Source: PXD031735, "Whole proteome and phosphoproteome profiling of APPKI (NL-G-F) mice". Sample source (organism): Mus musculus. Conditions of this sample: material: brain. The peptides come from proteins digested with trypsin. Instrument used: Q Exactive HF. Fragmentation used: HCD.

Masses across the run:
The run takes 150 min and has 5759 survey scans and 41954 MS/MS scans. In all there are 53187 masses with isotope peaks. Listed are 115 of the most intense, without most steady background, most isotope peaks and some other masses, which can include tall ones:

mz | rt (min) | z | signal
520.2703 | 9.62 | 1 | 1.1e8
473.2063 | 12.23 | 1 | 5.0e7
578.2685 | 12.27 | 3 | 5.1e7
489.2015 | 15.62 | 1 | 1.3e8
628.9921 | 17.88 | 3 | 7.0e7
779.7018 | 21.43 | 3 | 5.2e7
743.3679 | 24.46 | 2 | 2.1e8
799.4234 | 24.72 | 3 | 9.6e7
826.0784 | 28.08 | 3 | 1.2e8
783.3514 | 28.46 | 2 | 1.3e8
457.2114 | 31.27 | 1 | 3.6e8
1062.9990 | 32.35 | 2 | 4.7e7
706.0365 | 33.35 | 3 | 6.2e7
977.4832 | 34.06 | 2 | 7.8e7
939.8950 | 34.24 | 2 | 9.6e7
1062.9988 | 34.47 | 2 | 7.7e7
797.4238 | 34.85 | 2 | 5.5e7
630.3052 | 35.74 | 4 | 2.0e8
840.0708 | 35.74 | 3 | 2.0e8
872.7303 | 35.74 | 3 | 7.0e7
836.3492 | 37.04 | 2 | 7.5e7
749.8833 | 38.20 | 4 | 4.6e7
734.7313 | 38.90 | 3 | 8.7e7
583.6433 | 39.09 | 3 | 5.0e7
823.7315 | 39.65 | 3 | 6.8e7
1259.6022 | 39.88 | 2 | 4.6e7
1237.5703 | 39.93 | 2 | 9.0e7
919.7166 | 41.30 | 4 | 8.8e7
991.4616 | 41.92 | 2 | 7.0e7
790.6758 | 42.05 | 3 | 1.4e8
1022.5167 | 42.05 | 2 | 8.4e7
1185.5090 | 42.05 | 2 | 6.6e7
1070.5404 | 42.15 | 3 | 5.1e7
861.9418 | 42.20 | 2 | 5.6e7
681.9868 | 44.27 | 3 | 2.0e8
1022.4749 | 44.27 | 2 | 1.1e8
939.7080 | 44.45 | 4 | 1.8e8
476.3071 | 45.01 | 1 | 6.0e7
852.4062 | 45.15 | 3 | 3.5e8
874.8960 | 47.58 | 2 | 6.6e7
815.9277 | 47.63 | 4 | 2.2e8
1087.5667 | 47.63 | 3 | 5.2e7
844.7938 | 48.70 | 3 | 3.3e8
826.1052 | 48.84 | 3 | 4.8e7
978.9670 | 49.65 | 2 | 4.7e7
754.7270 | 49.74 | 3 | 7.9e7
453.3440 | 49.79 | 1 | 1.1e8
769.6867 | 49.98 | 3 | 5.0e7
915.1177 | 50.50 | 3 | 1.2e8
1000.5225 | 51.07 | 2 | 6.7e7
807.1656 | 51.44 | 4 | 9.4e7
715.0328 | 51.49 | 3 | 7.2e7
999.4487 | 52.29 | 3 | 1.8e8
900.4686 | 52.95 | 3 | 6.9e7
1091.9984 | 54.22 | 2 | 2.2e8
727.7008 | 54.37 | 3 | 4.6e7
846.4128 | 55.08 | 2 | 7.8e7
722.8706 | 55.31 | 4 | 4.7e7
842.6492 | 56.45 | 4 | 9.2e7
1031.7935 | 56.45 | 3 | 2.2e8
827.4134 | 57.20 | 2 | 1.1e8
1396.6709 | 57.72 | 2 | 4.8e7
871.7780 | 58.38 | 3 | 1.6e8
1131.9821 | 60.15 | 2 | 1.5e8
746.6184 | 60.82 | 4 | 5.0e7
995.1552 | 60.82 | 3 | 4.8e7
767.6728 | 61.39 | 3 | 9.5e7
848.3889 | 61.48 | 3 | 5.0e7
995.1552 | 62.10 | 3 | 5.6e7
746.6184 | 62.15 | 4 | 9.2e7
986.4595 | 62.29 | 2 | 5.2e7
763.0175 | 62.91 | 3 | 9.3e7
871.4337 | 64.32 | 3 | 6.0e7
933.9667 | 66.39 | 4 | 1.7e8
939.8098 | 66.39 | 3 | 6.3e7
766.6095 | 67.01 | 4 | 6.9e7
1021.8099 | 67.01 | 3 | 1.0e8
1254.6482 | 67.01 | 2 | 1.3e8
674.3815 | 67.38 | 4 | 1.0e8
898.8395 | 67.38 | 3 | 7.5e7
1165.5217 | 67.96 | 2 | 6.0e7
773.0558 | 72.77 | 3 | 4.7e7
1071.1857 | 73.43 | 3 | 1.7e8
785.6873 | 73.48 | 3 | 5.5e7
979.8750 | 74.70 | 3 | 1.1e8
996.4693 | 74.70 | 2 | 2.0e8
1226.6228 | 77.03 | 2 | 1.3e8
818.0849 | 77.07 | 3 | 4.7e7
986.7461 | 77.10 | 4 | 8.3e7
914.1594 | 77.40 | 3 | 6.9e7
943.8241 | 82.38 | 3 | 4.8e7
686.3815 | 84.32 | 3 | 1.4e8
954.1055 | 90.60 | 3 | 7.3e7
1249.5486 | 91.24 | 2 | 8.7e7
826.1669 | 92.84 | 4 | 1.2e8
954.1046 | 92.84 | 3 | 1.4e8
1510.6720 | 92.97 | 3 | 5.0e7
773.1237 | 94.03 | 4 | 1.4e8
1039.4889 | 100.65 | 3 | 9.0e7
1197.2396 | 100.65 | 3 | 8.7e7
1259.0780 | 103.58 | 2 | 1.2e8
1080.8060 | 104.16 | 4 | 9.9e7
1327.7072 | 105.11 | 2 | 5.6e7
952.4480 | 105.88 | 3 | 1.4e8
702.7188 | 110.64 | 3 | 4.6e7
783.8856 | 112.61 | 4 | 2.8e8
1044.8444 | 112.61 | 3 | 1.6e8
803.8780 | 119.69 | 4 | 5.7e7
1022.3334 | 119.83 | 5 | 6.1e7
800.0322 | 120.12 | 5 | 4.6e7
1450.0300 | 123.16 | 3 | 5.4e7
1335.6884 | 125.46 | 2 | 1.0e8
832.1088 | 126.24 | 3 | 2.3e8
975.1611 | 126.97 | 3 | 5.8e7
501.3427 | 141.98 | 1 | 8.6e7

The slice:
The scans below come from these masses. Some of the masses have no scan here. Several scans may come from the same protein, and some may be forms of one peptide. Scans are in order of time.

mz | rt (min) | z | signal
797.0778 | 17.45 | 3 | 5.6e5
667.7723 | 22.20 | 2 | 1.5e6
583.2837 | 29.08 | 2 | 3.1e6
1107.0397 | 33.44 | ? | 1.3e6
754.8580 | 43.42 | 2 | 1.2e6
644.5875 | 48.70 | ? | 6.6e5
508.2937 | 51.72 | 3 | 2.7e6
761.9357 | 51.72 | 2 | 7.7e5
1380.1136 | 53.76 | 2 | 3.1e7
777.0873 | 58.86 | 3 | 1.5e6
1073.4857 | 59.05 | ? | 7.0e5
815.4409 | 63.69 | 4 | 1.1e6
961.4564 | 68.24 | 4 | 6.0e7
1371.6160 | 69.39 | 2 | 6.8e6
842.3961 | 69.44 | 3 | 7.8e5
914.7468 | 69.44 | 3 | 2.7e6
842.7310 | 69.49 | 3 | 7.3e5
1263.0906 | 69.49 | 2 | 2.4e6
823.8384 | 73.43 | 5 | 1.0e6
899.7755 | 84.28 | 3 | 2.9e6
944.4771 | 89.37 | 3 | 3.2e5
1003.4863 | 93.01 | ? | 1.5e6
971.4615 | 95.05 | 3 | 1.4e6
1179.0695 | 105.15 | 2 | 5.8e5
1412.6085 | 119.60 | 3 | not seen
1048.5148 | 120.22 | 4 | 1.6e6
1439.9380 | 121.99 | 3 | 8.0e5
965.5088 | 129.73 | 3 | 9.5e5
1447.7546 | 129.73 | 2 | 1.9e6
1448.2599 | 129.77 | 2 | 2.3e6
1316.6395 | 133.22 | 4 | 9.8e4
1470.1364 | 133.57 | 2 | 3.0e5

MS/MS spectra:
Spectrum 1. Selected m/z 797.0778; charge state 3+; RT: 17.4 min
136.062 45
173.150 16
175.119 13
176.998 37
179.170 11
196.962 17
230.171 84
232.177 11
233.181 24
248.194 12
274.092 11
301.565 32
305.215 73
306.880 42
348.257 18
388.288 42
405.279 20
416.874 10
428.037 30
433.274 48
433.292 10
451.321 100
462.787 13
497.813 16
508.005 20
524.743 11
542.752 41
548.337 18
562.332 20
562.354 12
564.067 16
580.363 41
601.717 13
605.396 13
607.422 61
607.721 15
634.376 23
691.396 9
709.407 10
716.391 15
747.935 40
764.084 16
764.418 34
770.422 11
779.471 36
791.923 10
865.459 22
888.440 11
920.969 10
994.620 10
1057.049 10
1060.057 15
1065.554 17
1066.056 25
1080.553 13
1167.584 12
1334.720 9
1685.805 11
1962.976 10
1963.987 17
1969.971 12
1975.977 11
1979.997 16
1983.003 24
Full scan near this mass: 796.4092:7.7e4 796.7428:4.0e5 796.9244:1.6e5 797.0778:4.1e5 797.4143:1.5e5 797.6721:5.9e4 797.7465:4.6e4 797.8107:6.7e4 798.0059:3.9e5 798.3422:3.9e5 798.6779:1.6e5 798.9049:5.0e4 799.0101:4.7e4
Best hit: [TMTpro]-QK[TMTpro]EESSQSS[Phospho]EEK[TMTpro] isolated at M+1 (prob. 0.60); or [TMTpro]-QK[TMTpro]EESSQS[Phospho]SEEK[TMTpro] isolated at M+1 (prob. 0.30)
Protein: Ankyrin-2 (Ank2, Q8C8R3)
Assignments (first sequence):
451.321  y(1)+
580.363  y(2)+
709.407  y(3)+
433.274  b(1)+
433.292  b(2)++
994.620  b(3)+
497.813  b(3)++
562.332  b(4)++
562.354  y(2)-H2O+
691.396  y(3)-H2O+
865.459  y(5)-H3PO4+
1080.553  y(7)-H3PO4+
1167.584  y(8)-H3PO4+
405.279  a(1)+
764.084  prec-H3PO4+++
305.215  tag ion
764.418  prec-H3PO4+++ isotope

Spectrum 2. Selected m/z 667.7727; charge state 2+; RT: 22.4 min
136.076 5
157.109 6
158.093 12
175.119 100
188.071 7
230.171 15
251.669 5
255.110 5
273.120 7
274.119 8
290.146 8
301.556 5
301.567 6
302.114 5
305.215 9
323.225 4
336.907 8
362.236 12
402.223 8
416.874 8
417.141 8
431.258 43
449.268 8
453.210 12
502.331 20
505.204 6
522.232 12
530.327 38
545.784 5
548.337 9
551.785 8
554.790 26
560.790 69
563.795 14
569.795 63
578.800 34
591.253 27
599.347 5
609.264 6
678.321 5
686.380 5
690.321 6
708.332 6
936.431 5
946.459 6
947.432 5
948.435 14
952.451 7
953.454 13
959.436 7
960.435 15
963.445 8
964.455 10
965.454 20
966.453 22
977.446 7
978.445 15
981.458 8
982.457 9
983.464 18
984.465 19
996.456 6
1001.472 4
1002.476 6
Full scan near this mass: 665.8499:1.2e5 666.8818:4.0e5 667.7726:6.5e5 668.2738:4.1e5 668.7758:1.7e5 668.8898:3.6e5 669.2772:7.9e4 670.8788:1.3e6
Best hit: [TMTpro]-GS[Phospho]VSS[Phospho]YDR (prob. 0.95)
Protein: Protein kinase C and casein kinase substrate in neurons protein 1 (Pacsin1, Q61644)
Assignments:
175.119  y(1)+
290.146  y(2)+
453.210  y(3)+
362.236  b(1)+
157.109  y(1)-H2O+
158.093  y(1)-NH3+
273.120  y(2)-NH3+
522.232  y(4)-H3PO4+
609.264  y(5)-H3PO4+
708.332  y(6)-H3PO4+
431.258  b(2)-H3PO4+
530.327  b(3)-H3PO4+
947.432  b(6)-H3PO4+
136.076  immonium Y
305.215  tag ion

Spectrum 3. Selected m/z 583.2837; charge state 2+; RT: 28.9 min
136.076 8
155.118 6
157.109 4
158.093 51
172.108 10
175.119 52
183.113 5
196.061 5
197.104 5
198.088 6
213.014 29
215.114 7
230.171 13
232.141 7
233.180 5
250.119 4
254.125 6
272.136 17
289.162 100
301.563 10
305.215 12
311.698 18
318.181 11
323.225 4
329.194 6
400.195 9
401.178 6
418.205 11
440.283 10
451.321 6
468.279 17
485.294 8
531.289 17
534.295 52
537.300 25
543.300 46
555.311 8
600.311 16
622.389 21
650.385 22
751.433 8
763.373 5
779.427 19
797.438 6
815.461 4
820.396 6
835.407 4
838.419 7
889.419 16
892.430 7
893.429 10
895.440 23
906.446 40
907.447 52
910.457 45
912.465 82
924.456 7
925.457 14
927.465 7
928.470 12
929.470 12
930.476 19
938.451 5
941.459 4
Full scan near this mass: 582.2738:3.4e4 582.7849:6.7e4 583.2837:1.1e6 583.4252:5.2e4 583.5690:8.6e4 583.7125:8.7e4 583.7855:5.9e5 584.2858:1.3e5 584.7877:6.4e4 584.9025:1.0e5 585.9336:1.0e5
Best hit: [TMTpro]-YS[Phospho]LEGGR (prob. 0.99)
Protein: Ankyrin-2 (Ank2, Q8C8R3)
Assignments:
175.119  y(1)+
232.141  y(2)+
289.162  y(3)+
418.205  y(4)+
531.289  y(5)+
468.279  b(1)+
157.109  y(1)-H2O+
158.093  y(1)-NH3+
215.114  y(2)-NH3+
272.136  y(3)-NH3+
400.195  y(4)-H2O+
401.178  y(4)-NH3+
600.311  y(6)-H3PO4+
537.300  b(2)-H3PO4+
650.385  b(3)-H3PO4+
779.427  b(4)-H3PO4+
440.283  a(1)+
534.295  prec-H3PO4++
136.076  immonium Y
305.215  tag ion

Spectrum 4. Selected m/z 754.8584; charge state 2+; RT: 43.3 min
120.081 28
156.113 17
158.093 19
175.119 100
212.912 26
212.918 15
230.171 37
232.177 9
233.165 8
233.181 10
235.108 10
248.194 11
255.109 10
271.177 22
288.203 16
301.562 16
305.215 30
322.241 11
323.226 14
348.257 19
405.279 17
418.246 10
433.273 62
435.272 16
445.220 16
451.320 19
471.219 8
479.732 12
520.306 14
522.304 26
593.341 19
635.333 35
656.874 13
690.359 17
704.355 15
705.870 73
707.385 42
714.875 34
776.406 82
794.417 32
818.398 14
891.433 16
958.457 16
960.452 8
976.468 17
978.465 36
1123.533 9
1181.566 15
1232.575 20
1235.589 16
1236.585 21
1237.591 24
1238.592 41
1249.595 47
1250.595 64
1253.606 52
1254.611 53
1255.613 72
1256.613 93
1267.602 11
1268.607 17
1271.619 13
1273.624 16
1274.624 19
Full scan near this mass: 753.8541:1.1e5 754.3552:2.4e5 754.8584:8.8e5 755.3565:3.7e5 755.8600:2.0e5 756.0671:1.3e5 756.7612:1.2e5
Best hit: [TMTpro]-QSDS[Phospho]NASFLR (prob. 0.99)
Protein: a variant or close relative of Ankyrin-2 (Ank2, Q8C8R3)
Assignments:
175.119  y(1)+
288.203  y(2)+
435.272  y(3)+
522.304  y(4)+
593.341  y(5)+
707.385  y(6)+
433.273  b(1)+
520.306  b(2)+
635.333  b(3)+
158.093  y(1)-NH3+
271.177  y(2)-NH3+
418.246  y(3)-NH3+
690.359  y(6)-NH3+
776.406  y(7)-H3PO4+
891.433  y(8)-H3PO4+
978.465  y(9)-H3PO4+
704.355  b(4)-H3PO4+
818.398  b(5)-H3PO4+
976.468  b(7)-H3PO4+
1123.533  b(8)-H3PO4+
405.279  a(1)+
705.870  prec-H3PO4++
235.108  int(SF)
120.081  immonium F
305.215  tag ion

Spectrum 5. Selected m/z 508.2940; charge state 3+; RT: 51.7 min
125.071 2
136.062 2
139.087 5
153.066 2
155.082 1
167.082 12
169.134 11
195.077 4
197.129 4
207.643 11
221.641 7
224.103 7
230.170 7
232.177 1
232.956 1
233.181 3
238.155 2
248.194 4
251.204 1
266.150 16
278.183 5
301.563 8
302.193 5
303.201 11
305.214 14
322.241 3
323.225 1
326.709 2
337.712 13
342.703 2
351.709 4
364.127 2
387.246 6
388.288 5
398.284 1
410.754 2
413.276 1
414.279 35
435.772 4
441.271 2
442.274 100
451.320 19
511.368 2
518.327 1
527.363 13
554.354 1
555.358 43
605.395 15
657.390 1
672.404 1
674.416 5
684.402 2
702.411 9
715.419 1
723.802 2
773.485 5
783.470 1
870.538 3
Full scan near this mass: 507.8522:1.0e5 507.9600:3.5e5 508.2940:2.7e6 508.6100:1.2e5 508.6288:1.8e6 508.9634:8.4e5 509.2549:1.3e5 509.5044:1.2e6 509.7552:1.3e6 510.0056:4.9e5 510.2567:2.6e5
Best hit: [TMTpro]-HLPVS[Phospho]PGK[TMTpro] (prob. 0.95)
Protein: Ankyrin-2 (Ank2, Q8C8R3)
Assignments:
451.320  y(1)+
605.395  y(3)+
303.201  y(3)++
442.274  b(1)+
221.641  b(1)++
555.358  b(2)+
278.183  b(2)++
326.709  b(3)++
674.416  y(4)-H3PO4+
337.712  y(4)-H3PO4++
773.485  y(5)-H3PO4+
387.246  y(5)-H3PO4++
870.538  y(6)-H3PO4+
435.772  y(6)-H3PO4++
410.754  b(5)-H3PO4++
414.279  a(1)+
527.363  a(2)+
155.082  int(PG)
169.134  int(PV-CO)
197.129  int(PV)
364.127  int(PVS[Phospho])
305.214  tag ion

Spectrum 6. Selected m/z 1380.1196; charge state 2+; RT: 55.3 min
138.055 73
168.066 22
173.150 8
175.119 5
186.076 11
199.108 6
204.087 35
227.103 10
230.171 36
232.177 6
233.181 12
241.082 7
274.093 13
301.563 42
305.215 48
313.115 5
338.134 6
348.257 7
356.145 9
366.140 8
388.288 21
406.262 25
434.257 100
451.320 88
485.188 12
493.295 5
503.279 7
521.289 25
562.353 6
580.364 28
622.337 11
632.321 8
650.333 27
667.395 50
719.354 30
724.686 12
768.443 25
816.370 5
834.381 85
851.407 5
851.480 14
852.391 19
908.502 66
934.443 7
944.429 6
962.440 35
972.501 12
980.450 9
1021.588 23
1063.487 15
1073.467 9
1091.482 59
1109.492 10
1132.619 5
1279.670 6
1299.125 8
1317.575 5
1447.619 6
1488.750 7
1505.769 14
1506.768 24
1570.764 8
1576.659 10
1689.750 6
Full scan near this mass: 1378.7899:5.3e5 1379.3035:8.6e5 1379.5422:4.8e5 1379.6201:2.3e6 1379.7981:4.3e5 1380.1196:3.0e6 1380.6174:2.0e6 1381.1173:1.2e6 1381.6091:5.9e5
Best hit: [TMTpro]-ESES[Phospho]DQEPEEEIGM[Oxidation]TSEK[TMTpro] isolated at M+1 (prob. 0.95)
Protein: Ankyrin-2 (Ank2, Q8C8R3)
Assignments:
451.320  y(1)+
580.364  y(2)+
667.395  y(3)+
768.443  y(4)+
972.501  y(6)+
434.257  b(1)+
521.289  b(2)+
650.333  b(3)+
562.353  y(2)-H2O+
851.480  y(5)-CH4SO+
908.502  y(6)-CH4SO+
1021.588  y(7)-CH4SO+
1279.670  y(9)-CH4SO+
1505.769  y(11)-CH4SO+
503.279  b(2)-H2O+
632.321  b(3)-H2O+
719.354  b(4)-H3PO4+
834.381  b(5)-H3PO4+
962.440  b(6)-H3PO4+
1091.482  b(7)-H3PO4+
1317.575  b(9)-H3PO4+
406.262  a(1)+
493.295  a(2)+
622.337  a(3)+
199.108  int(EP-CO)
227.103  int(EP)
338.134  int(EPE-H2O)
356.145  int(EPE)
485.188  int(EPEE)
305.215  tag ion
1506.768  y(11)-CH4SO+ isotope

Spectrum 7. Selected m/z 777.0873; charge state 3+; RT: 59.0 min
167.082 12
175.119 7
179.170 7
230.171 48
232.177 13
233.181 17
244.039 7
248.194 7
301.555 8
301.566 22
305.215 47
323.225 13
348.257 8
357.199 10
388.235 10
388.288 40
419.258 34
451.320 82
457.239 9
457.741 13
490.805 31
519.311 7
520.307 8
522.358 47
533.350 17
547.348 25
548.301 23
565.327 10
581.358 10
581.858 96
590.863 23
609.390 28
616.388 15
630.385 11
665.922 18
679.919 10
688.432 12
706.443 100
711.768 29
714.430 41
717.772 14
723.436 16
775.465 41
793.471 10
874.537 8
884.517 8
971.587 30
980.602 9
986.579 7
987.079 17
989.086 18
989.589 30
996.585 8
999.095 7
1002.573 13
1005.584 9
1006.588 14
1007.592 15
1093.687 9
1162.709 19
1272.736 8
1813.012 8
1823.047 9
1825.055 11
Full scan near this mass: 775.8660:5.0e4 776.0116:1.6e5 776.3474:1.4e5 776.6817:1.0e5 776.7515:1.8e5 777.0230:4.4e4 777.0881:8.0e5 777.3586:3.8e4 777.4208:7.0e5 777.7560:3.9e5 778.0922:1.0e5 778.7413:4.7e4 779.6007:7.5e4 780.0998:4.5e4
Best hit: [TMTpro]-NEK[TMTpro]LS[Phospho]PVS[Phospho]PSAK[TMTpro] (prob. 0.99)
Protein: Ankyrin-2 (Ank2, Q8C8R3)
Assignments:
451.320  y(1)+
522.358  y(2)+
609.390  y(3)+
706.443  y(4)+
419.258  b(1)+
548.301  b(2)+
980.602  b(3)+
490.805  b(3)++
1093.687  b(4)+
547.348  b(4)++
688.432  y(4)-H2O+
775.465  y(5)-H3PO4+
388.235  y(5)-H3PO4++
874.537  y(6)-H3PO4+
971.587  y(7)-H3PO4+
1813.012  y(11)-H3PO4+
1162.709  b(5)-H3PO4+
581.858  b(5)-H3PO4++
630.385  b(6)-H3PO4++
679.919  b(7)-H3PO4++
520.307  a(2)+
305.215  tag ion

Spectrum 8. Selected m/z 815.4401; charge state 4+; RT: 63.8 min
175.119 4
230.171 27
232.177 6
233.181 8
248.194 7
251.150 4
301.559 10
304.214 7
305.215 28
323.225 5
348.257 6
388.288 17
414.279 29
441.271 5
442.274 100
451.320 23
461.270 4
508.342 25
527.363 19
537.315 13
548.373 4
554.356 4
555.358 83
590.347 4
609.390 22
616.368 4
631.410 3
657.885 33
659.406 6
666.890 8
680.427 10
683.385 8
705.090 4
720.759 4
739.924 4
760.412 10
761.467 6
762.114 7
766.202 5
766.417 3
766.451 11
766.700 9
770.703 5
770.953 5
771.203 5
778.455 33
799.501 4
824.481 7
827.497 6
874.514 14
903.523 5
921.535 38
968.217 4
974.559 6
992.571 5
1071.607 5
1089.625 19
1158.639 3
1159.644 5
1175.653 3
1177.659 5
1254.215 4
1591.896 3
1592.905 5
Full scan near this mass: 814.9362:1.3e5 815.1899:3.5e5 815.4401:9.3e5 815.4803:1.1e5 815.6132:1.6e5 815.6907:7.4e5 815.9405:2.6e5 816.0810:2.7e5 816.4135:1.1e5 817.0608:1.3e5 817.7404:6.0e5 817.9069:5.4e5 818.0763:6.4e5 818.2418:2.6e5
Best hit: [TMTpro]-HLPGS[Phospho]PSIRT[Phospho]PEK[TMTpro]PAPGSATGK[TMTpro] isolated at M+1 (prob. 0.85); or [TMTpro]-HLPGSPS[Phospho]IRT[Phospho]PEK[TMTpro]PAPGSATGK[TMTpro] isolated at M+1 (prob. 0.10)
Protein: Ankyrin-2 (Ank2, Q8C8R3)
Assignments (first sequence):
451.320  y(1)+
508.342  y(2)+
609.390  y(3)+
680.427  y(4)+
824.481  y(6)+
921.535  y(7)+
461.270  y(7)++
992.571  y(8)+
1089.625  y(9)+
761.467  y(10)++
874.514  y(12)++
442.274  b(1)+
555.358  b(2)+
903.523  y(7)-H2O+
974.559  y(8)-H2O+
1071.607  y(9)-H2O+
778.455  b(5)-H3PO4+
616.368  b(9)-H3PO4++
414.279  a(1)+
527.363  a(2)+
659.406  int(PEK[TMTpro])
827.497  int(PEK[TMTpro]PA)
305.215  tag ion

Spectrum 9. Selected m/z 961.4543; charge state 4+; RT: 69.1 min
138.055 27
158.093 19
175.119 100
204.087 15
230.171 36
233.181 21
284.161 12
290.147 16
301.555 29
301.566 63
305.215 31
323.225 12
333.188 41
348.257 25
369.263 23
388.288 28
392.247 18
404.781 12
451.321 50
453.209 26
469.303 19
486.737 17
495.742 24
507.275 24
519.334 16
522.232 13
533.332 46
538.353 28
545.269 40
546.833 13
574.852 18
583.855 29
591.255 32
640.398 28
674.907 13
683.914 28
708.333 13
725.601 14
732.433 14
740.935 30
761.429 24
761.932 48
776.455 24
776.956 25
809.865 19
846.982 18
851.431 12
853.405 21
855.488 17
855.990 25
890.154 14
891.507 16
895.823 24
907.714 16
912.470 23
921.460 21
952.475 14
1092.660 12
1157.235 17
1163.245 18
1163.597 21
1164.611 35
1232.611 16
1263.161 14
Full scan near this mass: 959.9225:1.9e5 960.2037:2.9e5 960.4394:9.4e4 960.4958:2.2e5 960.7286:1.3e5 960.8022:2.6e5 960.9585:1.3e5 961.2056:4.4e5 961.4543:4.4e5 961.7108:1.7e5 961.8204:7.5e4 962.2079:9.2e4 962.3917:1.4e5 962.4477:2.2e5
Best hit: [TMTpro]-K[TMTpro]AEGATLSNATGAVES[Phospho]TSQAGDRGSVSS[Phospho]YDR isolated at M+2 (prob. 0.25); or [TMTpro]-K[TMTpro]AEGATLSNATGAVESTSQAGDRGS[Phospho]VSS[Phospho]YDR isolated at M+2 (prob. 0.25); or [TMTpro]-K[TMTpro]AEGATLSNATGAVESTS[Phospho]QAGDRGSVSS[Phospho]YDR isolated at M+2 (prob. 0.20); or [TMTpro]-K[TMTpro]AEGATLSNATGAVEST[Phospho]SQAGDRGSVSS[Phospho]YDR isolated at M+2 (prob. 0.10)
Protein: Protein kinase C and casein kinase substrate in neurons protein 1 (Pacsin1, Q61644), if the peptide is right
Assignments (first sequence):
175.119  y(1)+
290.147  y(2)+
453.209  y(3)+
369.263  b(1)++
404.781  b(2)++
469.303  b(3)++
533.332  b(5)++
583.855  b(6)++
640.398  b(7)++
683.914  b(8)++
740.935  b(9)++
776.455  b(10)++
855.488  b(12)++
158.093  y(1)-NH3+
522.232  y(4)-H3PO4+
708.333  y(6)-H3PO4+
574.852  b(6)-H2O++
674.907  b(8)-H2O++
846.982  b(12)-NH3++
305.215  tag ion
776.956  b(10)++ isotope
855.990  b(12)++ isotope

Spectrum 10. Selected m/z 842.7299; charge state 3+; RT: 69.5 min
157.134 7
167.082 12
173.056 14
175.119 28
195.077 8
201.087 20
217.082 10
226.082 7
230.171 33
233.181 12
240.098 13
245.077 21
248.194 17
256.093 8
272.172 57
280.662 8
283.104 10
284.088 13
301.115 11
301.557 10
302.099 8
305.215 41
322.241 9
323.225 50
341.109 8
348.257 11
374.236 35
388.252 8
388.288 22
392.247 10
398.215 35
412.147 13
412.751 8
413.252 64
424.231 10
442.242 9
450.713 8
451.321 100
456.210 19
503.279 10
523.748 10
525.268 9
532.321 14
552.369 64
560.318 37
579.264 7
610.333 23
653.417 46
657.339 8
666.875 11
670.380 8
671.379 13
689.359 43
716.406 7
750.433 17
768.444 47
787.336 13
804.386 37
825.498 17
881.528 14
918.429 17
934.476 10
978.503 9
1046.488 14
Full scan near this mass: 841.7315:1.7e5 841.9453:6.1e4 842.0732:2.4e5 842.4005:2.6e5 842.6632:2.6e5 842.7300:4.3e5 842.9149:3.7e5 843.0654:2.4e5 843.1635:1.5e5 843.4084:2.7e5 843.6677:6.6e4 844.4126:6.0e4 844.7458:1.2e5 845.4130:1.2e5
Best hit: [TMTpro]-S[Phospho]WEDNQQGDEALDTTK[TMTpro] isolated at M+1 (prob. 0.98)
Protein: Testican-2 (Spock2, Q9ER58)
Assignments:
451.321  y(1)+
552.369  y(2)+
653.417  y(3)+
768.444  y(4)+
881.528  y(5)+
787.336  b(3)+
750.433  y(4)-H2O+
560.318  b(2)-H3PO4+
689.359  b(3)-H3PO4+
804.386  b(4)-H3PO4+
918.429  b(5)-H3PO4+
1046.488  b(6)-H3PO4+
284.088  int(GDE-H2O)
301.115  int(QGD)
302.099  int(GDE)
305.215  tag ion

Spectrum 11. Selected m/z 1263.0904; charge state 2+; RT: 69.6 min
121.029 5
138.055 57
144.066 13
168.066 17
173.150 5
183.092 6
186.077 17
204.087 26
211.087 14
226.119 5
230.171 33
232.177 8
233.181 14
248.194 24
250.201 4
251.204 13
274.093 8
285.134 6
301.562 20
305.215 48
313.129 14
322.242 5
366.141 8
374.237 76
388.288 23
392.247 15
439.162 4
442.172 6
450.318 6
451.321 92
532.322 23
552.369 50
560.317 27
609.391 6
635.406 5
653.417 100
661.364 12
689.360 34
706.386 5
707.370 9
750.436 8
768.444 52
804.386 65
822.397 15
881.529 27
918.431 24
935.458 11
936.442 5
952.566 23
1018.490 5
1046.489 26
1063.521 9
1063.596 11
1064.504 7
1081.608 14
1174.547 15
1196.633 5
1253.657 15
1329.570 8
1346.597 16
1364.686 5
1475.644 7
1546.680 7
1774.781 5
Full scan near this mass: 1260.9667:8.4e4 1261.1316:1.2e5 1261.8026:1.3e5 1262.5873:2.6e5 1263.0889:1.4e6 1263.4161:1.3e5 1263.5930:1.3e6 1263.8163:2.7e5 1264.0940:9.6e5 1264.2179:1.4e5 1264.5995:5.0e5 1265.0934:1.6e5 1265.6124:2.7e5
Best hit: [TMTpro]-S[Phospho]WEDNQQGDEALDTTK[TMTpro] (prob. 0.99)
Protein: Testican-2 (Spock2, Q9ER58)
Assignments:
451.321  y(1)+
552.369  y(2)+
653.417  y(3)+
768.444  y(4)+
881.529  y(5)+
952.566  y(6)+
1081.608  y(7)+
1196.633  y(8)+
1253.657  y(9)+
635.406  y(3)-H2O+
750.436  y(4)-H2O+
1063.596  y(7)-H2O+
1364.686  y(10)-NH3+
1018.490  y(15)-H2O++
560.317  b(2)-H3PO4+
689.360  b(3)-H3PO4+
804.386  b(4)-H3PO4+
918.431  b(5)-H3PO4+
1046.489  b(6)-H3PO4+
1174.547  b(7)-H3PO4+
1346.597  b(9)-H3PO4+
1475.644  b(10)-H3PO4+
1546.680  b(11)-H3PO4+
1774.781  b(13)-H3PO4+
305.215  tag ion

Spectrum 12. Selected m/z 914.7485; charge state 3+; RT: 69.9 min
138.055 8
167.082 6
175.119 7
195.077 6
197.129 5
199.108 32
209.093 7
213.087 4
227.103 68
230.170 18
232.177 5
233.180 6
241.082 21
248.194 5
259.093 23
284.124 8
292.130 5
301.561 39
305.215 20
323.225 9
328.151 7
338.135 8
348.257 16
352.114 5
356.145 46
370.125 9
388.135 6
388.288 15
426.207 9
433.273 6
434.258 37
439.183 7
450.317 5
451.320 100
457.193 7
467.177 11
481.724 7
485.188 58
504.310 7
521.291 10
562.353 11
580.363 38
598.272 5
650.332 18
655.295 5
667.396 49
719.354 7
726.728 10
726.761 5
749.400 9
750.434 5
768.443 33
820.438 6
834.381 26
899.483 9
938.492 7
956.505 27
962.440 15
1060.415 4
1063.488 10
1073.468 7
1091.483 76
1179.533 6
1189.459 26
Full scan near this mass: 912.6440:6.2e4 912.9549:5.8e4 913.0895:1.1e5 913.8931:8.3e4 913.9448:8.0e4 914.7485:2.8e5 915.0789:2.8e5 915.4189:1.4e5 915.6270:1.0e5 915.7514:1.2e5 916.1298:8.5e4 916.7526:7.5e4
Best hit: [TMTpro]-ESES[Phospho]DQEPEEEIGMTSEK[TMTpro] (prob. 0.99)
Protein: Ankyrin-2 (Ank2, Q8C8R3)
Assignments:
451.320  y(1)+
580.363  y(2)+
667.396  y(3)+
768.443  y(4)+
899.483  y(5)+
956.505  y(6)+
434.258  b(1)+
521.291  b(2)+
650.332  b(3)+
1060.415  b(6)+
1189.459  b(7)+
562.353  y(2)-H2O+
750.434  y(4)-H2O+
938.492  y(6)-H2O+
719.354  b(4)-H3PO4+
834.381  b(5)-H3PO4+
962.440  b(6)-H3PO4+
1091.483  b(7)-H3PO4+
199.108  int(EP-CO)
209.093  int(EP-H2O)
227.103  int(EP)
241.082  int(EE-H2O)
259.093  int(EE)
338.135  int(EPE-H2O)
356.145  int(EPE)
370.125  int(EEE-H2O)
388.135  int(EEE)
485.188  int(EPEE)
598.272  int(PEEEI)
655.295  int(PEEEIG)
305.215  tag ion

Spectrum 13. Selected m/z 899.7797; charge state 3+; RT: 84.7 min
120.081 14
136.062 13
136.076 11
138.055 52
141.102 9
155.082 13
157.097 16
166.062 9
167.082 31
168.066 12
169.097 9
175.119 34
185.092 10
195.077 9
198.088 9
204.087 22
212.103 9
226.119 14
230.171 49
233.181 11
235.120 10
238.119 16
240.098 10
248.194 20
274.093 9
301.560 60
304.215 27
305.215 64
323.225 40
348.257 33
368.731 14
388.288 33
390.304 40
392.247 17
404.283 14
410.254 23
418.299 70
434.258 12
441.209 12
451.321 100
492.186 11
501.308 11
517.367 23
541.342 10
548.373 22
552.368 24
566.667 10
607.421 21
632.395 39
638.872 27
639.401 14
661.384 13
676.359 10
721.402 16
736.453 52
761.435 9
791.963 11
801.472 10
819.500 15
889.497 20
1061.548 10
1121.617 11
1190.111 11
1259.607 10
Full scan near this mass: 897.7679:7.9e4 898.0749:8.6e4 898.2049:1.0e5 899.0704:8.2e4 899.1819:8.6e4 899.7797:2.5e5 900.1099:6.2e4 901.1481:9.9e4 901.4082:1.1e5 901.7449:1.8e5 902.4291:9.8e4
Best hit: [TMTpro]-IVDEQGDM[Oxidation]DFQIS[Phospho]PDRK[TMTpro] (prob. 0.99)
Protein: Ankyrin-2 (Ank2, Q8C8R3)
Assignments:
451.321  y(1)+
607.421  y(2)+
304.215  y(2)++
819.500  y(4)+
410.254  y(4)++
418.299  b(1)+
517.367  b(2)+
632.395  b(3)+
761.435  b(4)+
889.497  b(5)+
1061.548  b(7)+
501.308  y(6)-H3PO4++
638.872  y(8)-H3PO4++
1259.607  b(9)-CH4SO+
390.304  a(1)+
120.081  immonium F
305.215  tag ion

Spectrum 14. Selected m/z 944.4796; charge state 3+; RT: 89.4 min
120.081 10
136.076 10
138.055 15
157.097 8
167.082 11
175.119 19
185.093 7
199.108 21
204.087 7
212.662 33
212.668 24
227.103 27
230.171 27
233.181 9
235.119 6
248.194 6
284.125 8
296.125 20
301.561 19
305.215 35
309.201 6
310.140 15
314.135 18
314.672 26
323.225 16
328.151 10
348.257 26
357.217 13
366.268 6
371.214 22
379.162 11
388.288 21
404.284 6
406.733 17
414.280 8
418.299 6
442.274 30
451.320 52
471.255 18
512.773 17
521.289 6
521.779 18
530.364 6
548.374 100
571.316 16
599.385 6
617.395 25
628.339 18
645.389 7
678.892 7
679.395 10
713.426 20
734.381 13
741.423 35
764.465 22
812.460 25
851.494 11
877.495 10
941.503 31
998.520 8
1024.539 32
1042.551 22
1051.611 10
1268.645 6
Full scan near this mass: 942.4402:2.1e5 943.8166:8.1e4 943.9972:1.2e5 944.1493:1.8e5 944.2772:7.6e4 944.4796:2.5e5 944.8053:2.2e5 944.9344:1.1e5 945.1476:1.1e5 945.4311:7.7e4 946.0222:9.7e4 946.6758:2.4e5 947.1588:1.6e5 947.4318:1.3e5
Best hit: [TMTpro]-HEGLAETPETSPESLSFS[Phospho]PK[TMTpro] (prob. 0.90)
Protein: Ankyrin-2 (Ank2, Q8C8R3)
Assignments:
451.320  y(1)+
548.374  y(2)+
442.274  b(1)+
571.316  b(2)+
628.339  b(3)+
314.672  b(3)++
741.423  b(4)+
371.214  b(4)++
812.460  b(5)+
406.733  b(5)++
941.503  b(6)+
471.255  b(6)++
1042.551  b(7)+
521.779  b(7)++
1268.645  b(9)+
530.364  y(2)-H2O+
617.395  y(3)-H3PO4+
309.201  y(3)-H3PO4++
764.465  y(4)-H3PO4+
851.494  y(5)-H3PO4+
1051.611  y(7)-H3PO4+
1024.539  b(7)-H2O+
512.773  b(7)-H2O++
414.280  a(1)+
713.426  a(4)+
157.097  int(SP-CO)
167.082  int(SP-H2O)
185.093  int(SP)
199.108  int(TP)
227.103  int(PE)
296.125  int(SPE-H2O)
310.140  int(ETP-H2O)
314.135  int(SPE)
328.151  int(ETP)
120.081  immonium F
305.215  tag ion

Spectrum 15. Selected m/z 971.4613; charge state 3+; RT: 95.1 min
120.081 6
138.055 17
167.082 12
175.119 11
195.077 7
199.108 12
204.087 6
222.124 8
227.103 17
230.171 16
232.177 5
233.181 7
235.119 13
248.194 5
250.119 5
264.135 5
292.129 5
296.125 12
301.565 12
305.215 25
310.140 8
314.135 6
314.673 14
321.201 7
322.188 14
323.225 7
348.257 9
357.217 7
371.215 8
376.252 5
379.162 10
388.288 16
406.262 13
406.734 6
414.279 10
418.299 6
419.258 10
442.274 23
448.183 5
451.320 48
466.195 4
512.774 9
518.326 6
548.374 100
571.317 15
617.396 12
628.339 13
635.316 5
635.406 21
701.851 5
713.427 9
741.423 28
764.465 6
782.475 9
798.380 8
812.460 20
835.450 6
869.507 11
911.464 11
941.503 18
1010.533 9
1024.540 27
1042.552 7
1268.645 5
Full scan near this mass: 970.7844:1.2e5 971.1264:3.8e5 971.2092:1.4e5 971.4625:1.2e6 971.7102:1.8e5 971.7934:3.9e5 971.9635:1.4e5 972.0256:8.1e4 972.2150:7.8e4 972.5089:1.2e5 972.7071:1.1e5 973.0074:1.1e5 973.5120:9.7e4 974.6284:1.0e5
Best hit: [TMTpro]-HEGLAETPETS[Phospho]PES[Phospho]LSFSPK[TMTpro] isolated at M+1 (prob. 0.40); or [TMTpro]-HEGLAETPET[Phospho]S[Phospho]PESLSFSPK[TMTpro] isolated at M+1 (prob. 0.30); or [TMTpro]-HEGLAET[Phospho]PETS[Phospho]PESLSFSPK[TMTpro] isolated at M+1 (prob. 0.10); or [TMTpro]-HEGLAETPET[Phospho]SPES[Phospho]LSFSPK[TMTpro] isolated at M+1 (prob. 0.05)
Protein: Ankyrin-2 (Ank2, Q8C8R3)
Assignments (first sequence):
451.320  y(1)+
548.374  y(2)+
635.406  y(3)+
782.475  y(4)+
869.507  y(5)+
442.274  b(1)+
571.317  b(2)+
628.339  b(3)+
314.673  b(3)++
741.423  b(4)+
371.215  b(4)++
812.460  b(5)+
406.734  b(5)++
941.503  b(6)+
1042.552  b(7)+
1268.645  b(9)+
617.396  y(3)-H2O+
764.465  y(4)-H2O+
1024.540  b(7)-H2O+
512.774  b(7)-H2O++
414.279  a(1)+
713.427  a(4)+
199.108  int(TP)
227.103  int(PE)
120.081  immonium F
305.215  tag ion

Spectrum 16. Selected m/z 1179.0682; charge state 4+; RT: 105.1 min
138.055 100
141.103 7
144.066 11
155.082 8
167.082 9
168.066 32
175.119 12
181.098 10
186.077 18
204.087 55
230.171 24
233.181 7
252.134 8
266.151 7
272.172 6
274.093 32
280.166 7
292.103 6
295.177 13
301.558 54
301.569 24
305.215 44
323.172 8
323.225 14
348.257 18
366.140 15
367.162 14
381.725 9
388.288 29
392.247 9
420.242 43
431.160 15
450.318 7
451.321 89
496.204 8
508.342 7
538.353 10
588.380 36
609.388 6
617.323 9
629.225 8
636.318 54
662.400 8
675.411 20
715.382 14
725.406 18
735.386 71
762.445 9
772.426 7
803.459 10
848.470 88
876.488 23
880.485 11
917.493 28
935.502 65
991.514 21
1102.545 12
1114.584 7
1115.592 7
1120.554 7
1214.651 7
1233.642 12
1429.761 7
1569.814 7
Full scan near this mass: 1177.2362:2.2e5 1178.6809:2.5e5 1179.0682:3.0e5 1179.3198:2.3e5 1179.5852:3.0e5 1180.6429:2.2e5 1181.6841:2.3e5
Best hit: [TMTpro]-DSEVLSPM[Oxidation]ADES[Phospho]LAVSHK[TMTpro]DSLEAS[Phospho]PVLEDNSSHK[TMTpro] isolated at M+1 (prob. 0.35); or [TMTpro]-DSEVLSPM[Oxidation]ADESLAVS[Phospho]HK[TMTpro]DSLEAS[Phospho]PVLEDNSSHK[TMTpro] isolated at M+1 (prob. 0.25); or [TMTpro]-DSEVLSPM[Oxidation]ADESLAVSHK[TMTpro]DS[Phospho]LEAS[Phospho]PVLEDNSSHK[TMTpro] isolated at M+1 (prob. 0.20)
Protein: Ankyrin-2 (Ank2, Q8C8R3), if the peptide is right
Assignments (first sequence):
451.321  y(1)+
588.380  y(2)+
675.411  y(3)+
762.445  y(4)+
381.725  y(4)++
876.488  y(5)+
991.514  y(6)+
1120.554  y(7)+
1233.642  y(8)+
617.323  y(8)++
1429.761  y(10)+
715.382  y(10)++
420.242  b(1)+
636.318  b(3)+
735.386  b(4)+
848.470  b(5)+
935.502  b(6)+
1102.545  y(7)-H2O+
1569.814  y(12)-H3PO4+
917.493  b(6)-H2O+
1115.592  b(8)-CH4SO+
392.247  a(1)+
431.160  int(PM[Oxidation]AD)
772.426  int(SHK[TMTpro]D)
305.215  tag ion

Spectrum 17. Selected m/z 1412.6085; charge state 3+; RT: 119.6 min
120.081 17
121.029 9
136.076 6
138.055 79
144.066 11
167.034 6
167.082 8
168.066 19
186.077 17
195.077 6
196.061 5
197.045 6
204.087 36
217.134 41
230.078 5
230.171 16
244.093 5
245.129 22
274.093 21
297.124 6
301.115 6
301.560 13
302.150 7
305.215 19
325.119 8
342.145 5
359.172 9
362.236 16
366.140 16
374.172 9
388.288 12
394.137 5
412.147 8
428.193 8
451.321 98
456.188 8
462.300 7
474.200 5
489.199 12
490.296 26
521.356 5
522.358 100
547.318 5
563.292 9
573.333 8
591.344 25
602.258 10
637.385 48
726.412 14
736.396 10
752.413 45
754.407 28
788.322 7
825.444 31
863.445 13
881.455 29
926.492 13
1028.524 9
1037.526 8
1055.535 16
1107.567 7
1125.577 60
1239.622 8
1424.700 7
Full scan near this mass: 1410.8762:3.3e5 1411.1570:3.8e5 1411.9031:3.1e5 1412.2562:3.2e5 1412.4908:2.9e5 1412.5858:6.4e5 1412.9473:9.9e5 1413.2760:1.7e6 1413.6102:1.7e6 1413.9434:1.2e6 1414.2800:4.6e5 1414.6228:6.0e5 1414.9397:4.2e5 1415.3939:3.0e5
Best hit: [TMTpro]-GQTYATEWS[Phospho]DDESGNPFGGNEANGGANPFEDDAK[TMTpro] (prob. 0.65); or [TMTpro]-GQTYATEWSDDES[Phospho]GNPFGGNEANGGANPFEDDAK[TMTpro] (prob. 0.25)
Protein: Protein kinase C and casein kinase substrate in neurons protein 1 (Pacsin1, Q61644)
Assignments (first sequence):
451.321  y(1)+
522.358  y(2)+
637.385  y(3)+
752.413  y(4)+
881.455  y(5)+
1028.524  y(6)+
1125.577  y(7)+
563.292  y(7)++
1239.622  y(8)+
1424.700  y(11)+
362.236  b(1)+
490.296  b(2)+
591.344  b(3)+
754.407  b(4)+
825.444  b(5)+
926.492  b(6)+
1055.535  b(7)+
863.445  y(5)-H2O+
1107.567  y(7)-H2O+
573.333  b(3)-H2O+
736.396  b(4)-H2O+
1037.526  b(7)-H2O+
462.300  a(2)+
726.412  a(4)+
217.134  int(PF-CO)
244.093  int(NE)
245.129  int(PF)
301.115  int(GNE)
302.150  int(PFG)
359.172  int(NPF)
374.172  int(PFE)
489.199  int(PFED)
602.258  int(PFGGNE)
120.081  immonium F
136.076  immonium Y
305.215  tag ion

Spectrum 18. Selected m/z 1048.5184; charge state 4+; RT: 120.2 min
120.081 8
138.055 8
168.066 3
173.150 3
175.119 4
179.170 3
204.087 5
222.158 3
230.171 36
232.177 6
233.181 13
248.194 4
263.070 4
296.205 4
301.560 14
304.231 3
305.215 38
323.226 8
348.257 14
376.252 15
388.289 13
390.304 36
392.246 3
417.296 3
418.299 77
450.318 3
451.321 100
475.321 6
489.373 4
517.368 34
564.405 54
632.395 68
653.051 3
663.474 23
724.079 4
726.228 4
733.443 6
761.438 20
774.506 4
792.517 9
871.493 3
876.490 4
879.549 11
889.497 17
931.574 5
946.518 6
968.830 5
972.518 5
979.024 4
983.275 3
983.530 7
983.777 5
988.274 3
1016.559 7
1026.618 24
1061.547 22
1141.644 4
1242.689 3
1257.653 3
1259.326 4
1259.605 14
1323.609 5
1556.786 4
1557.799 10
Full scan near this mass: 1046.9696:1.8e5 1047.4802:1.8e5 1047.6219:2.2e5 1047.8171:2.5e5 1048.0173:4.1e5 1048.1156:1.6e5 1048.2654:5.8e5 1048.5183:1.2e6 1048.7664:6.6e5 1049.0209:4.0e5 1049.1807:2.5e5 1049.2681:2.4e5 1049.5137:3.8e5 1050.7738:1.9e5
Best hit: [TMTpro]-IVDEQGDM[Oxidation]DFQIS[Phospho]PDRK[TMTpro]TS[Phospho]TDFSEVIK[TMTpro] isolated at M+2 (prob. 0.50); or [TMTpro]-IVDEQGDM[Oxidation]DFQIS[Phospho]PDRK[TMTpro]T[Phospho]STDFSEVIK[TMTpro] isolated at M+2 (prob. 0.30); or [TMTpro]-IVDEQGDM[Oxidation]DFQISPDRK[TMTpro]T[Phospho]S[Phospho]TDFSEVIK[TMTpro] isolated at M+2 (prob. 0.10)
Protein: Ankyrin-2 (Ank2, Q8C8R3)
Assignments (first sequence):
451.321  y(1)+
564.405  y(2)+
663.474  y(3)+
792.517  y(4)+
879.549  y(5)+
1026.618  y(6)+
1141.644  y(7)+
1242.689  y(8)+
418.299  b(1)+
517.368  b(2)+
632.395  b(3)+
761.438  b(4)+
889.497  b(5)+
946.518  b(6)+
1061.547  b(7)+
1323.609  b(9)+
774.506  y(4)-H2O+
871.493  b(5)-H2O+
1259.605  b(9)-CH4SO+
390.304  a(1)+
489.373  a(2)+
733.443  a(4)+
263.070  int(DM[Oxidation])
120.081  immonium F
305.215  tag ion

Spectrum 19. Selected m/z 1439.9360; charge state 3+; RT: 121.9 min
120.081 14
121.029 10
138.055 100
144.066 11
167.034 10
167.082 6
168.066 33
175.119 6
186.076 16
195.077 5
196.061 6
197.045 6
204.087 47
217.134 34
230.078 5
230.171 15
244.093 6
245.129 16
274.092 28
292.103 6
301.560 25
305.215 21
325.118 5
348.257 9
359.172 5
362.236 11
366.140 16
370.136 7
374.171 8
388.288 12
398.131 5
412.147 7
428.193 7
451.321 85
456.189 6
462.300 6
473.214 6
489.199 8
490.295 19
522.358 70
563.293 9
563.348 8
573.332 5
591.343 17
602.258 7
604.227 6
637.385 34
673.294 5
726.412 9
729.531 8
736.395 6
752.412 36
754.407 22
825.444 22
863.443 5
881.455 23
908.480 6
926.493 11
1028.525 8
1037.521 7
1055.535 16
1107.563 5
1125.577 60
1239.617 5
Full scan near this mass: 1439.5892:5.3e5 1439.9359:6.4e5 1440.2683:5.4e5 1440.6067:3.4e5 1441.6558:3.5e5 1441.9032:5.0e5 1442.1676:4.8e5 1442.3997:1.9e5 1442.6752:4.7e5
Best hit: [TMTpro]-GQTYATEWS[Phospho]DDES[Phospho]GNPFGGNEAN[Deamidated]GGANPFEDDAK[TMTpro] isolated at M+1 (prob. 0.45); or [TMTpro]-GQTYATEWS[Phospho]DDES[Phospho]GNPFGGNEANGGANPFEDDAK[TMTpro] isolated at M+2 (prob. 0.25); or [TMTpro]-GQTYATEWS[Phospho]DDES[Phospho]GNPFGGN[Deamidated]EANGGANPFEDDAK[TMTpro] isolated at M+1 (prob. 0.10); or [TMTpro]-GQTYATEWS[Phospho]DDES[Phospho]GN[Deamidated]PFGGNEANGGANPFEDDAK[TMTpro] isolated at M+1 (prob. 0.10)
Protein: Protein kinase C and casein kinase substrate in neurons protein 1 (Pacsin1, Q61644)
Assignments (first sequence):
451.321  y(1)+
522.358  y(2)+
637.385  y(3)+
752.412  y(4)+
881.455  y(5)+
1028.525  y(6)+
1125.577  y(7)+
563.293  y(7)++
1239.617  y(8)+
362.236  b(1)+
490.295  b(2)+
591.343  b(3)+
754.407  b(4)+
825.444  b(5)+
926.493  b(6)+
1055.535  b(7)+
863.443  y(5)-H2O+
1107.563  y(7)-H2O+
573.332  b(3)-H2O+
736.395  b(4)-H2O+
908.480  b(6)-H2O+
1037.521  b(7)-H2O+
462.300  a(2)+
563.348  a(3)+
726.412  a(4)+
217.134  int(PF-CO)
230.078  int(N[Deamidated]GG)
244.093  int(NE)
245.129  int(PF)
359.172  int(NPF)
374.171  int(PFE)
473.214  int(PFGGN)
489.199  int(PFED)
602.258  int(PFGGNE)
604.227  int(PFEDD)
120.081  immonium F
305.215  tag ion

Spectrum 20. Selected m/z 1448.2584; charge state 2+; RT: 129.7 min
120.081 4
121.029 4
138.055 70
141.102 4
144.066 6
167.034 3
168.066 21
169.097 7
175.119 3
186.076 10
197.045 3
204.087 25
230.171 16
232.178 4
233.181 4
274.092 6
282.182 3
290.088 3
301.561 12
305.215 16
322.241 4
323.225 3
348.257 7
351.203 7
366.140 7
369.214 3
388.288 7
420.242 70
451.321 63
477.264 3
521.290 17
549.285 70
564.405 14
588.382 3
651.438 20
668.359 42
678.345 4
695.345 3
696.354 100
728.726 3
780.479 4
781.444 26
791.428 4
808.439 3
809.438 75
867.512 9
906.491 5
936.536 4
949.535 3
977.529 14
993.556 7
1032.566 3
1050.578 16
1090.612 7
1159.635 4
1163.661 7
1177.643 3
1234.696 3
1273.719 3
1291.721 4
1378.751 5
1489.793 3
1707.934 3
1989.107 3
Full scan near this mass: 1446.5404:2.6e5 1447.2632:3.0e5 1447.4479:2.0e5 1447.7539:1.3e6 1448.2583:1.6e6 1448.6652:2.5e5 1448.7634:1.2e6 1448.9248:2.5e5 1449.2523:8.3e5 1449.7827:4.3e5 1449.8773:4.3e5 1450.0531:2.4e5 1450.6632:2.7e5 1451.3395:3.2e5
Best hit: [TMTpro]-DEFLPALSLQSGALGGS[Phospho]SESLK[TMTpro] isolated at M+1 (prob. 0.98)
Protein: Ankyrin-2 (Ank2, Q8C8R3)
Assignments:
451.321  y(1)+
564.405  y(2)+
651.438  y(3)+
780.479  y(4)+
867.512  y(5)+
695.345  y(11)++
420.242  b(1)+
549.285  b(2)+
696.354  b(3)+
809.438  b(4)+
906.491  b(5)+
977.529  b(6)+
1090.612  b(7)+
1177.643  b(8)+
936.536  y(6)-H3PO4+
993.556  y(7)-H3PO4+
1050.578  y(8)-H3PO4+
1163.661  y(9)-H3PO4+
1234.696  y(10)-H3PO4+
1291.721  y(11)-H3PO4+
1378.751  y(12)-H3PO4+
678.345  b(3)-H2O+
791.428  b(4)-H2O+
1159.635  b(8)-H2O+
521.290  a(2)+
668.359  a(3)+
781.444  a(4)+
949.535  a(6)+
141.102  int(PA-CO)
169.097  int(PA)
282.182  int(LPA)
369.214  int(PALS)
120.081  immonium F
305.215  tag ion

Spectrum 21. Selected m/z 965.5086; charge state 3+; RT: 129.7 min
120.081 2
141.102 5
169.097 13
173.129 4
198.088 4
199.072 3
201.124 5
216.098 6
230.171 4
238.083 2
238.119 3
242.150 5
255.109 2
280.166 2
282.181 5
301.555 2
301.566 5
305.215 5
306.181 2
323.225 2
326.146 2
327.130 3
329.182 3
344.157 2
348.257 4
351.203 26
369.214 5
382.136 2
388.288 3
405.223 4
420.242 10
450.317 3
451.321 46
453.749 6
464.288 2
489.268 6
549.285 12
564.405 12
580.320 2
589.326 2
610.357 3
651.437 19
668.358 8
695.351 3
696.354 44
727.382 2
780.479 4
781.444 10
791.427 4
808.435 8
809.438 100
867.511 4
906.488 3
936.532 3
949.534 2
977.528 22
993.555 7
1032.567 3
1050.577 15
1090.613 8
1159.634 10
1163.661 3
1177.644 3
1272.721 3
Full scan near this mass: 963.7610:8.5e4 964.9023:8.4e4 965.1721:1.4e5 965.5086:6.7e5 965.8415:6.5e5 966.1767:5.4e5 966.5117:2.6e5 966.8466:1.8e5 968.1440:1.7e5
Best hit: [TMTpro]-DEFLPALSLQSGALGGS[Phospho]SESLK[TMTpro] (prob. 0.95)
Protein: Ankyrin-2 (Ank2, Q8C8R3)
Assignments:
451.321  y(1)+
564.405  y(2)+
651.437  y(3)+
780.479  y(4)+
867.511  y(5)+
695.351  y(11)++
420.242  b(1)+
549.285  b(2)+
696.354  b(3)+
809.438  b(4)+
906.488  b(5)+
977.528  b(6)+
1090.613  b(7)+
1177.644  b(8)+
936.532  y(6)-H3PO4+
993.555  y(7)-H3PO4+
1050.577  y(8)-H3PO4+
1163.661  y(9)-H3PO4+
791.427  b(4)-H2O+
1159.634  b(8)-H2O+
1272.721  b(9)-H2O+
668.358  a(3)+
781.444  a(4)+
949.534  a(6)+
141.102  int(PA-CO)
169.097  int(PA)
173.129  int(LS-CO)
198.088  int(QS-H2O)
201.124  int(LS)
216.098  int(QS)
242.150  int(LQ)
282.181  int(LPA)
329.182  int(SLQ)
344.157  int(QSGA)
369.214  int(PALS)
610.357  int(PALSLQ)
120.081  immonium F
305.215  tag ion

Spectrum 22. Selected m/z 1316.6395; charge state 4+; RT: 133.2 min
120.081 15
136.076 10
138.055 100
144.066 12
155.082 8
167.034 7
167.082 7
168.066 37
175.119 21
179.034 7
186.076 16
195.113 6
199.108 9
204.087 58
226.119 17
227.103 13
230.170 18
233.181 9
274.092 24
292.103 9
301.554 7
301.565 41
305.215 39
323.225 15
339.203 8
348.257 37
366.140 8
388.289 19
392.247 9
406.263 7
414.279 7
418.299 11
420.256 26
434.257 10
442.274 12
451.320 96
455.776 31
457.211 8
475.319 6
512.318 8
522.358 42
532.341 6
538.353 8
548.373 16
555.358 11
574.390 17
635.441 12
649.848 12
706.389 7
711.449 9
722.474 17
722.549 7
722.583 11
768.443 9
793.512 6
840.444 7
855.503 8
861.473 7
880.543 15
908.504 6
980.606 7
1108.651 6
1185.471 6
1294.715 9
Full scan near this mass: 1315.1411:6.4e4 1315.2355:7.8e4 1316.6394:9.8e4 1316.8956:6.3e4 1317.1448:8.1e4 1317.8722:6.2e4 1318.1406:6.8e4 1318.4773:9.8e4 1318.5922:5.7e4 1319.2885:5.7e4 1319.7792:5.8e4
Best hit: [TMTpro]-GLVHQAIC[Carbamidomethyl]N[Deamidated]LNIT[Phospho]LPIY[Phospho]AK[TMTpro]ESESDQEPEEEIGM[Oxidation]TSEK[TMTpro] isolated at M+1 (prob. 0.85)
Protein: Ankyrin-2 (Ank2, Q8C8R3)
Assignments:
451.320  y(1)+
768.443  y(4)+
475.319  b(2)+
574.390  b(3)+
711.449  b(4)+
420.256  b(5)++
455.776  b(6)++
512.318  b(7)++
649.848  b(9)++
706.389  b(10)++
908.504  y(6)-CH4SO+
861.473  b(13)-H3PO4++
136.076  immonium Y
305.215  tag ion

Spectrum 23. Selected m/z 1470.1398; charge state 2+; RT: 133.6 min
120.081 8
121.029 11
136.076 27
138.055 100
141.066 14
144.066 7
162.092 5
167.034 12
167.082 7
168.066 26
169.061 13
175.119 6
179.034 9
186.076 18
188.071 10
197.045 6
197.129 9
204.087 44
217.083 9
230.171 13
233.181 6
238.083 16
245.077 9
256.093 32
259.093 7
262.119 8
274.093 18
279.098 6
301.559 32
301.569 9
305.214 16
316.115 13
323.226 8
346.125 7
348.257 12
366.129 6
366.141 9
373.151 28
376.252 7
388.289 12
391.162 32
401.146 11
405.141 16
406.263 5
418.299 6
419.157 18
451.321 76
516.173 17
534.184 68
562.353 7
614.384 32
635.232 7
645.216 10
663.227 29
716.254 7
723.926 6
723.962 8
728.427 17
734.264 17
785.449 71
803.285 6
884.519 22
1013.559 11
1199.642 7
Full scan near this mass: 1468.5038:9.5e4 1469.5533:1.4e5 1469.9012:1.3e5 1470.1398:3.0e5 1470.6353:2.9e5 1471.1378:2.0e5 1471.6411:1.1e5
Best hit: [Acetyl]-S[Phospho]GSYDEASEEITDSFWEVGNYK[TMTpro] (prob. 0.70); or [Acetyl]-SGS[Phospho]YDEASEEITDSFWEVGNYK[TMTpro] (prob. 0.20)
Protein: Protein kinase C and casein kinase substrate in neurons protein 1 (Pacsin1, Q61644)
Assignments (first sequence):
451.321  y(1)+
614.384  y(2)+
728.427  y(3)+
785.449  y(4)+
884.519  y(5)+
1013.559  y(6)+
1199.642  y(7)+
169.061  b(2)-H3PO4+
256.093  b(3)-H3PO4+
419.157  b(4)-H3PO4+
534.184  b(5)-H3PO4+
663.227  b(6)-H3PO4+
734.264  b(7)-H3PO4+
316.115  int(DEA)
346.125  int(SEE)
366.129  int(SYD)
120.081  immonium F
136.076  immonium Y
305.214  tag ion

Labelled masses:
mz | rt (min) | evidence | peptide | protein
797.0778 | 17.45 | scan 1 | [TMTpro]-QK[TMTpro]EESSQSS[Phospho]EEK[TMTpro] isolated at M+1 (site uncertain) | Ank2
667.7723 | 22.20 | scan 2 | [TMTpro]-GS[Phospho]VSS[Phospho]YDR | Pacsin1
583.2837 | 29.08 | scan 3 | [TMTpro]-YS[Phospho]LEGGR | Ank2
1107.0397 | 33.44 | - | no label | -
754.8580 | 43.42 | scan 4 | [TMTpro]-QSDS[Phospho]NASFLR | a variant or close relative of Ank2
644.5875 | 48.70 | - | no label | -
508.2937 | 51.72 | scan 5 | [TMTpro]-HLPVS[Phospho]PGK[TMTpro] | Ank2
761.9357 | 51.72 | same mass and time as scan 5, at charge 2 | [TMTpro]-HLPVS[Phospho]PGK[TMTpro] | Ank2
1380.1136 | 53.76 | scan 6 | [TMTpro]-ESES[Phospho]DQEPEEEIGM[Oxidation]TSEK[TMTpro] isolated at M+1 | Ank2
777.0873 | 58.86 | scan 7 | [TMTpro]-NEK[TMTpro]LS[Phospho]PVS[Phospho]PSAK[TMTpro] | Ank2
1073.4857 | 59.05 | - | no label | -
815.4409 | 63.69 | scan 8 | [TMTpro]-HLPGS[Phospho]PSIRT[Phospho]PEK[TMTpro]PAPGSATGK[TMTpro] isolated at M+1 (site uncertain) | Ank2
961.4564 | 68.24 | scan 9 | [TMTpro]-K[TMTpro]AEGATLSNATGAVES[Phospho]TSQAGDRGSVSS[Phospho]YDR isolated at M+2 (only a guess) | Pacsin1, if the peptide is right
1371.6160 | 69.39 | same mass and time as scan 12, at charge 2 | [TMTpro]-ESES[Phospho]DQEPEEEIGMTSEK[TMTpro] | Ank2
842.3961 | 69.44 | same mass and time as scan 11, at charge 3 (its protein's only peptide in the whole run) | [TMTpro]-S[Phospho]WEDNQQGDEALDTTK[TMTpro] | Spock2 (rests on one peptide)
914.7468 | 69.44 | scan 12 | [TMTpro]-ESES[Phospho]DQEPEEEIGMTSEK[TMTpro] | Ank2
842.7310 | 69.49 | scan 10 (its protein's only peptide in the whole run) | [TMTpro]-S[Phospho]WEDNQQGDEALDTTK[TMTpro] isolated at M+1 | Spock2 (rests on one peptide)
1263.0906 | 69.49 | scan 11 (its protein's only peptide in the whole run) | [TMTpro]-S[Phospho]WEDNQQGDEALDTTK[TMTpro] | Spock2 (rests on one peptide)
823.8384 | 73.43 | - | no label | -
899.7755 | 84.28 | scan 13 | [TMTpro]-IVDEQGDM[Oxidation]DFQIS[Phospho]PDRK[TMTpro] | Ank2
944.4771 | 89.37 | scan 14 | [TMTpro]-HEGLAETPETSPESLSFS[Phospho]PK[TMTpro] | Ank2
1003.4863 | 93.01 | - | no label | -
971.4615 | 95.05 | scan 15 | [TMTpro]-HEGLAETPETS[Phospho]PES[Phospho]LSFSPK[TMTpro] isolated at M+1 (site uncertain) | Ank2
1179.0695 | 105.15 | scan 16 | [TMTpro]-DSEVLSPM[Oxidation]ADES[Phospho]LAVSHK[TMTpro]DSLEAS[Phospho]PVLEDNSSHK[TMTpro] isolated at M+1 (only a guess) | Ank2, if the peptide is right
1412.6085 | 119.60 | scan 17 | [TMTpro]-GQTYATEWS[Phospho]DDESGNPFGGNEANGGANPFEDDAK[TMTpro] (site uncertain) | Pacsin1
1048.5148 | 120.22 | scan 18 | [TMTpro]-IVDEQGDM[Oxidation]DFQIS[Phospho]PDRK[TMTpro]TS[Phospho]TDFSEVIK[TMTpro] isolated at M+2 (site uncertain) | Ank2
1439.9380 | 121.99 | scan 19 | [TMTpro]-GQTYATEWS[Phospho]DDES[Phospho]GNPFGGNEAN[Deamidated]GGANPFEDDAK[TMTpro] isolated at M+1 (uncertain) | Pacsin1
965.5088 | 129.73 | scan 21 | [TMTpro]-DEFLPALSLQSGALGGS[Phospho]SESLK[TMTpro] | Ank2
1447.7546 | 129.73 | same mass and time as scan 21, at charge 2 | [TMTpro]-DEFLPALSLQSGALGGS[Phospho]SESLK[TMTpro] | Ank2
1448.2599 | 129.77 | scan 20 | [TMTpro]-DEFLPALSLQSGALGGS[Phospho]SESLK[TMTpro] isolated at M+1 | Ank2
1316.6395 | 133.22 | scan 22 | [TMTpro]-GLVHQAIC[Carbamidomethyl]N[Deamidated]LNIT[Phospho]LPIY[Phospho]AK[TMTpro]ESESDQEPEEEIGM[Oxidation]TSEK[TMTpro] isolated at M+1 | Ank2
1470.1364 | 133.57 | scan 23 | [Acetyl]-S[Phospho]GSYDEASEEITDSFWEVGNYK[TMTpro] (site uncertain) | Pacsin1

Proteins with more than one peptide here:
- Scans 1, 3, 4, 5, 6, 7, 8, 12, 13, 14, 15, 18, 20, 21 and 22: 12 peptides of Ankyrin-2 (Ank2, Q8C8R3) or of its close relatives. Scan 16 may belong here too.
- Scans 2, 17, 19 and 23: 3 peptides of Protein kinase C and casein kinase substrate in neurons protein 1 (Pacsin1, Q61644). These scans cover residues 2-23 and 342-383 of its 441 residues. Scan 9 may belong here too.